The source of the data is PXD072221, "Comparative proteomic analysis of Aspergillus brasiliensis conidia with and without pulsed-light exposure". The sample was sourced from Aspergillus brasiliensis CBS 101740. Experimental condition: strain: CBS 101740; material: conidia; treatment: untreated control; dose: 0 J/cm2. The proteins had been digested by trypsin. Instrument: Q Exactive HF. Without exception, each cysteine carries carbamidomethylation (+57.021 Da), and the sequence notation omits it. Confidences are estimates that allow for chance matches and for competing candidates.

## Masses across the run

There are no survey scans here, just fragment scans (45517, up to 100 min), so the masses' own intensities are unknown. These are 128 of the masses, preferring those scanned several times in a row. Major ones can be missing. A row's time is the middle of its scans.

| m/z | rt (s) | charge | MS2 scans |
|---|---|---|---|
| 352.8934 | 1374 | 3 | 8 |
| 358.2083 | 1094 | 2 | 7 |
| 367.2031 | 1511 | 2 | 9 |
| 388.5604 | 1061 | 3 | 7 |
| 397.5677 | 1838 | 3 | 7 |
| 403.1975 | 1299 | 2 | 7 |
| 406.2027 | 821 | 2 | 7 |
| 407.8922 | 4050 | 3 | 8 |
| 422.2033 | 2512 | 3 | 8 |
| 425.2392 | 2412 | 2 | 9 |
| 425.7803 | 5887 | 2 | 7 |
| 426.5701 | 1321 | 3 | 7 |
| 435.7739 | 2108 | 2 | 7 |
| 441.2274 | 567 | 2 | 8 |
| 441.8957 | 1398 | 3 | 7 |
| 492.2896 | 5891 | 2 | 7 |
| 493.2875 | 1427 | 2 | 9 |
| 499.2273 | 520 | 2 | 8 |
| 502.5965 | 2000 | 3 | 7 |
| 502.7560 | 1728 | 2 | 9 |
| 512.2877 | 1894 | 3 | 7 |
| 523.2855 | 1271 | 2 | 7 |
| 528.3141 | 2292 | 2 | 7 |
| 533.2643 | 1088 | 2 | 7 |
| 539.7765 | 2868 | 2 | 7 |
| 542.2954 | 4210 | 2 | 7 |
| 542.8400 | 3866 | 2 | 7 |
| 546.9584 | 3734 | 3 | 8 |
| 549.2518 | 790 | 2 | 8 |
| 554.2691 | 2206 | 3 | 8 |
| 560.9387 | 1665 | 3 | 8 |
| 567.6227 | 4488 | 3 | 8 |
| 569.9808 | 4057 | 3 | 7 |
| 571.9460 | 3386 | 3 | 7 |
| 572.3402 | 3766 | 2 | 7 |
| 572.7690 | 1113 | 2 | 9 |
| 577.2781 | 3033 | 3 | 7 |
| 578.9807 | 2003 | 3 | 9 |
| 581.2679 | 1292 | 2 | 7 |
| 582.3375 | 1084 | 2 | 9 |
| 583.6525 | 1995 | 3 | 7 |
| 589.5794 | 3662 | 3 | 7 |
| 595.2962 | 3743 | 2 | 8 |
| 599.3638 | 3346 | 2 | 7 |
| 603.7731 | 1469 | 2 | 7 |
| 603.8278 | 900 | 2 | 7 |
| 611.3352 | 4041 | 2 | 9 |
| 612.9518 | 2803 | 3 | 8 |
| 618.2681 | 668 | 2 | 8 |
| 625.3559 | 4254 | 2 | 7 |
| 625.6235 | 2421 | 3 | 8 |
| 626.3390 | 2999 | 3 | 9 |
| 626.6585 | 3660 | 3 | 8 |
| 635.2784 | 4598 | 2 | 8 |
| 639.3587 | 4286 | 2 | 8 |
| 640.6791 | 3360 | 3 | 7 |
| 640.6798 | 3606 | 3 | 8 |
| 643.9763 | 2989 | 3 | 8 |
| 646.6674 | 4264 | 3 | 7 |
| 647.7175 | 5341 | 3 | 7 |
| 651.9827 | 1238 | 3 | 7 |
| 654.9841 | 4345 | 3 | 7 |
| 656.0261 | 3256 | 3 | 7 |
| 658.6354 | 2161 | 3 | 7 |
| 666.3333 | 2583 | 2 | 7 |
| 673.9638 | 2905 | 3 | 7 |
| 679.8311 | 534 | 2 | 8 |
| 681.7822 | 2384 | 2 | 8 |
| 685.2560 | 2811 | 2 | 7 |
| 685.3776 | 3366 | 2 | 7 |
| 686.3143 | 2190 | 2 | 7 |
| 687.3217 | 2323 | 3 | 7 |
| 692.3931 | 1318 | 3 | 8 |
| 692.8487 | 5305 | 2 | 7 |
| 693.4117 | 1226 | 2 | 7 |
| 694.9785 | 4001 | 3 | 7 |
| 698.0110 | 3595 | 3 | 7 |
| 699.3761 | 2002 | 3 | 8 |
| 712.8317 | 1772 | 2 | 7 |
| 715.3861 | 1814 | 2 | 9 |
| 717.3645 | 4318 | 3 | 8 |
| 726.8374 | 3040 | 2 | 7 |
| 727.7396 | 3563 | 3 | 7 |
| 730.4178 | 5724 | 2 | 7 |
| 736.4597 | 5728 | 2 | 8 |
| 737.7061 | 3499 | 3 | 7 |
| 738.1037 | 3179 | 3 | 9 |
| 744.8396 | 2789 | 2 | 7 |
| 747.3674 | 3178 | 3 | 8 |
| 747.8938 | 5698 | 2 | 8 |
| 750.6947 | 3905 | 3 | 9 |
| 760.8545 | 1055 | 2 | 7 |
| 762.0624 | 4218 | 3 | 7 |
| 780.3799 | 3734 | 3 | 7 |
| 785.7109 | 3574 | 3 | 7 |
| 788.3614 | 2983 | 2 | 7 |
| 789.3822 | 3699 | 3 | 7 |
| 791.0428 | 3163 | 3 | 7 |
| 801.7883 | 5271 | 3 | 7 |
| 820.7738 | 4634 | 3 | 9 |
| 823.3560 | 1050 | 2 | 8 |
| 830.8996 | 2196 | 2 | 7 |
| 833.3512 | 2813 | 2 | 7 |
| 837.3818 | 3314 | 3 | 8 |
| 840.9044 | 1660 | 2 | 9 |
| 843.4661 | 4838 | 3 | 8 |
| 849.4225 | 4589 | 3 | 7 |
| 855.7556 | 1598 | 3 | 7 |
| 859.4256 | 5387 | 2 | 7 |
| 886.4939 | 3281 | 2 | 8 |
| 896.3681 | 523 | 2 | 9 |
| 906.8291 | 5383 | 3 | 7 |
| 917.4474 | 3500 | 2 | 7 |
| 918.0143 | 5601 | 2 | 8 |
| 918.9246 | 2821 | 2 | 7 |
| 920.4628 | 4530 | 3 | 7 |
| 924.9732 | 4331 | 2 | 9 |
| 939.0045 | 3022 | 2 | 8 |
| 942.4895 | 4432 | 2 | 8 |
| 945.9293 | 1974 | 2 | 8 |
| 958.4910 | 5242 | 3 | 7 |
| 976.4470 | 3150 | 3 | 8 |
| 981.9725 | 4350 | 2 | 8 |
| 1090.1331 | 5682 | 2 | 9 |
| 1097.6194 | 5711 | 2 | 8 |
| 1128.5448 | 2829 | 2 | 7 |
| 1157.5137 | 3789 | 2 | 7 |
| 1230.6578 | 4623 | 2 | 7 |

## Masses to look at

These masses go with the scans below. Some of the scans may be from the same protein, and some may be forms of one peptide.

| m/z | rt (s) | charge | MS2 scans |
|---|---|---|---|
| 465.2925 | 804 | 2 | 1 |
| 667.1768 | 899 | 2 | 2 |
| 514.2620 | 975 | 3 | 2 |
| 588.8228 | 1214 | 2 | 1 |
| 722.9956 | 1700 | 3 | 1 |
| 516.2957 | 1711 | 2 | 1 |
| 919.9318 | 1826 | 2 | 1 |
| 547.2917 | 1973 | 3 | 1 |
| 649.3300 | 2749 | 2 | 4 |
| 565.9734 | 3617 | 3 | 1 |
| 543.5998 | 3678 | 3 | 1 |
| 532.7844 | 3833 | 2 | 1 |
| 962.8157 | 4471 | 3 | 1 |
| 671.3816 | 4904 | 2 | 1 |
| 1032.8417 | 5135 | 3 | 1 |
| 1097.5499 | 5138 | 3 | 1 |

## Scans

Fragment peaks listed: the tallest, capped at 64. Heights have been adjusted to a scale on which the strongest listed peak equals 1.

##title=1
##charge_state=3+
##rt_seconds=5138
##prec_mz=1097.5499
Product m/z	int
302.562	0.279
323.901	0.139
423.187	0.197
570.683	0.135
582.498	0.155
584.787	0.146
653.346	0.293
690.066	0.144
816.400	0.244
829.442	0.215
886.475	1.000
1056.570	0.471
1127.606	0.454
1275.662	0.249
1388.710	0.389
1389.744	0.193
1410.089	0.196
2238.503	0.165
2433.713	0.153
Best match: EVDPLVYNMSLEDPGQINFAGIGGLNEQIR at M+2
Certainty: 60%
Fragment assignments: y7 at 829.442 | y8 at 886.475 | y10 at 1056.570 | y11 at 1127.606 | y13 at 1388.710 | b6 at 653.346 | b7 at 816.400 | b4-H2O at 423.187

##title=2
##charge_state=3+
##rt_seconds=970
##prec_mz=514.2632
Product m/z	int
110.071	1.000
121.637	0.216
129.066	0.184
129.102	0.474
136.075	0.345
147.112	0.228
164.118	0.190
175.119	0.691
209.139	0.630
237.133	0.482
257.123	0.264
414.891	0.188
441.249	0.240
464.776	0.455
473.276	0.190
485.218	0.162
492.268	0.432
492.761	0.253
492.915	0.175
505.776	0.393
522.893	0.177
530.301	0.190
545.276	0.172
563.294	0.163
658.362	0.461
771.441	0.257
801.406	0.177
Best match: no reliable match

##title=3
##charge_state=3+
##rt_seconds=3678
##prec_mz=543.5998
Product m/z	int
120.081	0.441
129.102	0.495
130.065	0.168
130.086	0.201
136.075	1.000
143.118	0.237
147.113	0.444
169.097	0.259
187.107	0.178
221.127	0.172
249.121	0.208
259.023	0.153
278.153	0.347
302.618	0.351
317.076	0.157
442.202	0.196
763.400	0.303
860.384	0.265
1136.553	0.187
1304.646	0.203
Best match: no reliable match

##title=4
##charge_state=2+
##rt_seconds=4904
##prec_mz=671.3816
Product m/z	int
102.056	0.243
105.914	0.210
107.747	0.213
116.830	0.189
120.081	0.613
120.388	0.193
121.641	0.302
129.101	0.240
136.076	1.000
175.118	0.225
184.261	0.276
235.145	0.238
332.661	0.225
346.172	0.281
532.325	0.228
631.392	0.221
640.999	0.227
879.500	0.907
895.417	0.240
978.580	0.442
Best match: ISYVTFVLFPR
Certainty: 99%
Fragment assignments: y1 at 175.118 | y4 at 532.325 | y5 at 631.392 | y7 at 879.500 | y8 at 978.580 | b3-H2O at 346.172 | imm F at 120.081 | imm Y at 136.076

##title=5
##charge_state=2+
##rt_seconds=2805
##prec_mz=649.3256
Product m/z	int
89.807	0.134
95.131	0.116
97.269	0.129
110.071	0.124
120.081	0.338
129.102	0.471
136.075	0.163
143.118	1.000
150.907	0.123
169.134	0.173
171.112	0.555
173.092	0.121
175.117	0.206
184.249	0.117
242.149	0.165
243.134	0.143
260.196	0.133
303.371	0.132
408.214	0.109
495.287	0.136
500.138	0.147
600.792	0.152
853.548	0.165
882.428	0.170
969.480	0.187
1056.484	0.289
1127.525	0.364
Best match: AVASSMETNFLK
Certainty: 90%
Fragment assignments: y2 at 260.196 | y7 at 882.428 | y8 at 969.480 | y9 at 1056.484 | y10 at 1127.525 | b2 at 171.112 | b3 at 242.149 | y1-H2O at 129.102 | a2 at 143.118 | imm F at 120.081

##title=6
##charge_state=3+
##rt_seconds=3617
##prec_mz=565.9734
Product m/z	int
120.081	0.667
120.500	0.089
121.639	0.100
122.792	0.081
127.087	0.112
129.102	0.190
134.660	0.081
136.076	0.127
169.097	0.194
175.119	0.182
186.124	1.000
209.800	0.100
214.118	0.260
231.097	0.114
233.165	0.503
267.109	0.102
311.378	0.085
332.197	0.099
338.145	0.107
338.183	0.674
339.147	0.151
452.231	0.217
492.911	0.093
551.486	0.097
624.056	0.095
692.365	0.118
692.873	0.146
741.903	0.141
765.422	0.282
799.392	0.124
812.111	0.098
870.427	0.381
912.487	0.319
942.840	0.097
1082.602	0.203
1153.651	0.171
Best match: NVVTEAGLFAIKDYR
Certainty: 99%
Fragment assignments: y1 at 175.119 | y2 at 338.183 | y6 at 765.422 | y7 at 912.487 | y9 at 1082.602 | y10 at 1153.651 | y12++ at 692.365 | y13++ at 741.903 | b2 at 214.118 | a2 at 186.124 | int. TE at 231.097 | int. LFA at 332.197 | imm F at 120.081 | imm Y at 136.076 | y12++ isotope at 692.873

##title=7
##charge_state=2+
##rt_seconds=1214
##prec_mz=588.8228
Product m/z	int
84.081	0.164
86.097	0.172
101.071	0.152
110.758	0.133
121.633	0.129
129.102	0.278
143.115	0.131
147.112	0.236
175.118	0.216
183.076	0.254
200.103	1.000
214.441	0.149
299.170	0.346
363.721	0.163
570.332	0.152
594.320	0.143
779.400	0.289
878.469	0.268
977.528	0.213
Best match: AQVVGQGGAYVK
Certainty: 90%
Fragment assignments: y1 at 147.112 | y6 at 594.320 | y8 at 779.400 | y9 at 878.469 | y10 at 977.528 | b2 at 200.103 | b3 at 299.170 | y1-H2O at 129.102 | b2-NH3 at 183.076 | imm K-NH3 at 84.081 | imm Q at 101.071

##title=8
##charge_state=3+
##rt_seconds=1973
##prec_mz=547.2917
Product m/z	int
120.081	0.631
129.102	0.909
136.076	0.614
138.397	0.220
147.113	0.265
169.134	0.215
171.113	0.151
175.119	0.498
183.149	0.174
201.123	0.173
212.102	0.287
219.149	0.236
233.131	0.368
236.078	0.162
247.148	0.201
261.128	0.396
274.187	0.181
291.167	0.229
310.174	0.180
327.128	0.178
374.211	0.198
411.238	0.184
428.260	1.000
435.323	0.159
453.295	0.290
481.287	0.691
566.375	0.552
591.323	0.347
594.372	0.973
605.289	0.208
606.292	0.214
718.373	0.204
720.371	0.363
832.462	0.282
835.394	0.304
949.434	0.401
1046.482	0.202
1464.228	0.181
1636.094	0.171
Best match: GRPAVLPNDEYPGVR
Certainty: 99%
Fragment assignments: y1 at 175.119 | y2 at 274.187 | y4 at 428.260 | y5 at 591.323 | y6 at 720.371 | y7 at 835.394 | y8 at 949.434 | y9 at 1046.482 | b5 at 481.287 | b6 at 594.372 | y4-NH3 at 411.238 | a5 at 453.295 | a6 at 566.375 | int. AV at 171.113 | int. PN at 212.102 | int. PND at 327.128 | imm Y at 136.076

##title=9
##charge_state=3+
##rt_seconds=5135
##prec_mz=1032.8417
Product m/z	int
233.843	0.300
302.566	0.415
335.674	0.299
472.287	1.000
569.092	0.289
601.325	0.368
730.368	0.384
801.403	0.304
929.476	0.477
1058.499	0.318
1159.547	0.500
Best match: M[Oxidation]GFLGTIAVLDINYGENLTEQAEEPSLR
Certainty: 90%
Fragment assignments: y4 at 472.287 | y5 at 601.325 | y6 at 730.368 | y7 at 801.403 | y9 at 1058.499 | y10 at 1159.547

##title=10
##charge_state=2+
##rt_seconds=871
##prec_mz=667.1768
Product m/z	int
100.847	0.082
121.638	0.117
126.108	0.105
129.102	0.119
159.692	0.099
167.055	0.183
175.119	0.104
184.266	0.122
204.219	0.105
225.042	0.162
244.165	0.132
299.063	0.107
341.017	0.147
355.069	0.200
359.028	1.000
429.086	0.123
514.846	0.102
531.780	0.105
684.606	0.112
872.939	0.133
Best match: none found

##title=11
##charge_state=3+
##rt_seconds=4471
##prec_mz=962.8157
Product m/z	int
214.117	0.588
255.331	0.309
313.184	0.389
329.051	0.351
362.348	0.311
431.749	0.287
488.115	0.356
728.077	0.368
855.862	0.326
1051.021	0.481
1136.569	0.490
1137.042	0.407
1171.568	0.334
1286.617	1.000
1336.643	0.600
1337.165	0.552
Best match: NVVTEAGLFAIKDYRDAINQDDFNR at M+2
Certainty: 60%
Fragment assignments: y17++ at 1051.021 | y20++ at 1171.568 | y22++ at 1286.617 | b2 at 214.117 | b3 at 313.184

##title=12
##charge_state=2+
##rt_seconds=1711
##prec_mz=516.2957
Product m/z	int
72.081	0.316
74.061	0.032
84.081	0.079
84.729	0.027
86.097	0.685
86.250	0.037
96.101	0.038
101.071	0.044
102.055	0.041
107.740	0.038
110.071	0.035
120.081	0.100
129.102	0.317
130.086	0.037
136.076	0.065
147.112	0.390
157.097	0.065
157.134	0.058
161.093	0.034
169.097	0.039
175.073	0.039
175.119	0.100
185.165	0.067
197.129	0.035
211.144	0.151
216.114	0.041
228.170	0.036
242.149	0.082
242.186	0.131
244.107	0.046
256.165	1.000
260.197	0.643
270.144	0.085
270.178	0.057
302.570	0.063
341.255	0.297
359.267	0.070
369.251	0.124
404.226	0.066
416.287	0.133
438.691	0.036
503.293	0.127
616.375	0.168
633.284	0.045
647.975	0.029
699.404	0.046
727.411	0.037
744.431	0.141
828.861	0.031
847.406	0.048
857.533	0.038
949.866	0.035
Best match: SSIQLVQTR
Certainty: 99%
Fragment assignments: y1 at 175.119 | y3 at 404.226 | y4 at 503.293 | y5 at 616.375 | y6 at 744.431 | y7 at 857.533 | b2 at 175.073 | y6-NH3 at 727.411 | b3-H2O at 270.144 | imm V at 72.081 | imm T at 74.061 | imm L/I at 86.097 | imm Q at 101.071

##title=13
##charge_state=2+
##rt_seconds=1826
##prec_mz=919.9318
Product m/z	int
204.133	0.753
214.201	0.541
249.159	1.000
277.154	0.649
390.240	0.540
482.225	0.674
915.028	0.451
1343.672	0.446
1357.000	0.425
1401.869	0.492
Best match: YIIAGHEDGSVSQYDGK
Certainty: 90%
Fragment assignments: y2 at 204.133 | y4 at 482.225 | b2 at 277.154 | b3 at 390.240 | a2 at 249.159

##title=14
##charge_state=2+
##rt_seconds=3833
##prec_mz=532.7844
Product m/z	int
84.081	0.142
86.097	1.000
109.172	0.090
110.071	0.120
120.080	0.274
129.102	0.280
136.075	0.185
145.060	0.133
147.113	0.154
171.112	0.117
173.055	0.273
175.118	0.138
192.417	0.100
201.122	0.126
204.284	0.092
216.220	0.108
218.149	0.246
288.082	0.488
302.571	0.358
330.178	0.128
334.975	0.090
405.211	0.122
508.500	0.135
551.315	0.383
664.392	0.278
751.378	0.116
Best match: DGDLIFSVAK
Certainty: 99%
Fragment assignments: y1 at 147.113 | y2 at 218.149 | y5 at 551.315 | y6 at 664.392 | b2 at 173.055 | b3 at 288.082 | y1-H2O at 129.102 | y2-NH3 at 201.122 | a2 at 145.060 | int. VA at 171.112 | int. FSVA at 405.211 | imm K-NH3 at 84.081 | imm L/I at 86.097 | imm F at 120.080

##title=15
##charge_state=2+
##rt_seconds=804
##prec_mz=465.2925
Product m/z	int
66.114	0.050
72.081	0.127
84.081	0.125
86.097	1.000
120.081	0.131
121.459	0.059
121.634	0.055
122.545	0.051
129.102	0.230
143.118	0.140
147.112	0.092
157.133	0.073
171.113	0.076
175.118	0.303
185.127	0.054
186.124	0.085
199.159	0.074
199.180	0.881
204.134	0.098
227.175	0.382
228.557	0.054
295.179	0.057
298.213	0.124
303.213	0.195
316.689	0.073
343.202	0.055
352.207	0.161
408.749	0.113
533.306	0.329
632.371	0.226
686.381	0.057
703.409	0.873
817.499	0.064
Best match: LLAVTEKR
Certainty: 99%
Fragment assignments: y1 at 175.118 | y2 at 303.213 | y4 at 533.306 | y5 at 632.371 | y5++ at 316.689 | y6 at 703.409 | y6++ at 352.207 | y7++ at 408.749 | b2 at 227.175 | b3 at 298.213 | y6-NH3 at 686.381 | y6-H2O++ at 343.202 | a2 at 199.180 | int. AV-CO at 143.118 | int. LA-CO at 157.133 | int. AV at 171.113 | int. LA at 185.127 | imm V at 72.081 | imm K-NH3 at 84.081 | imm L/I at 86.097

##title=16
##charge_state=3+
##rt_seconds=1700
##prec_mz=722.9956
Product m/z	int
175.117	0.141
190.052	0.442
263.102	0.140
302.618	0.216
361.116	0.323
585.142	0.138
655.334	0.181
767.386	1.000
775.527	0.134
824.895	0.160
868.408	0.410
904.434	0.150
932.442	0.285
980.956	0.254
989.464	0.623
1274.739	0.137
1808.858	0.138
Best match: [Acetyl]-M[Oxidation]NGASDPEREQALEDYKR
Certainty: 90%
Fragment assignments: y1 at 175.117 | y12++ at 767.386 | y13++ at 824.895 | y14++ at 868.408 | y16++ at 932.442 | y17++ at 989.464 | b1 at 190.052 | b3 at 361.116 | y17-NH3++ at 980.956

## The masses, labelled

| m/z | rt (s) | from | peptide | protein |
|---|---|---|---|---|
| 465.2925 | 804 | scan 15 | LLAVTEKR | TIF34 |
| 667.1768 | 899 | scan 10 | unknown | - |
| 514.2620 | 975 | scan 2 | unknown | - |
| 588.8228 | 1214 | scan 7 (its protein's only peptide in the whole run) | AQVVGQGGAYVK | K Homology domain-containing protein (A0A1L9UI89) (rests on one peptide) |
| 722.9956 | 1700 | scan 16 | [Acetyl]-M[Oxidation]NGASDPEREQALEDYKR | AAA+ ATPase domain-containing protein (A0A1L9UGN4) |
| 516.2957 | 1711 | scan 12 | SSIQLVQTR | glutamate-5-semialdehyde dehydrogenase (A0A1L9U755) |
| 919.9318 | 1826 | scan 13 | YIIAGHEDGSVSQYDGK | TIF34 |
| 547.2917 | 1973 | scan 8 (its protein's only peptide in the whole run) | GRPAVLPNDEYPGVR | Tyrosinase copper-binding domain-containing protein (A0A1L9UDA4) (rests on one peptide) |
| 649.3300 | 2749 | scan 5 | AVASSMETNFLK | AAA+ ATPase domain-containing protein (A0A1L9UGN4) |
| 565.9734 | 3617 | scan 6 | NVVTEAGLFAIKDYR | AAA+ ATPase domain-containing protein (A0A1L9UGN4) |
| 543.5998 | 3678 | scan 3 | unknown | - |
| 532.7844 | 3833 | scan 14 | DGDLIFSVAK | TIF34 |
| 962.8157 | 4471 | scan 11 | NVVTEAGLFAIKDYRDAINQDDFNR at M+2 (uncertain) | AAA+ ATPase domain-containing protein (A0A1L9UGN4), if the peptide is right |
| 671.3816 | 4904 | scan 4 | ISYVTFVLFPR | Arp2/3 complex 34 kDa subunit (A0A1L9UTK4) |
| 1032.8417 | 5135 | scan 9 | M[Oxidation]GFLGTIAVLDINYGENLTEQAEEPSLR | TIF34 |
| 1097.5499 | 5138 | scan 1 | EVDPLVYNMSLEDPGQINFAGIGGLNEQIR at M+2 (uncertain) | AAA+ ATPase domain-containing protein (A0A1L9UGN4), if the peptide is right |

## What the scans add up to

- Scans 5, 6 and 16: 3 peptides of AAA+ ATPase domain-containing protein (ASPBRDRAFT_128516, A0A1L9UGN4). These scans cover residues 1-18, 190-201 and 349-363 of its 393 residues. Scans 1 and 11 may belong here too.
- Scans 9, 13, 14 and 15: 4 peptides of Eukaryotic translation initiation factor 3 subunit I (TIF34, A0A1L9UVB5). These scans cover residues 21-30, 108-143 and 162-178 of its 336 residues.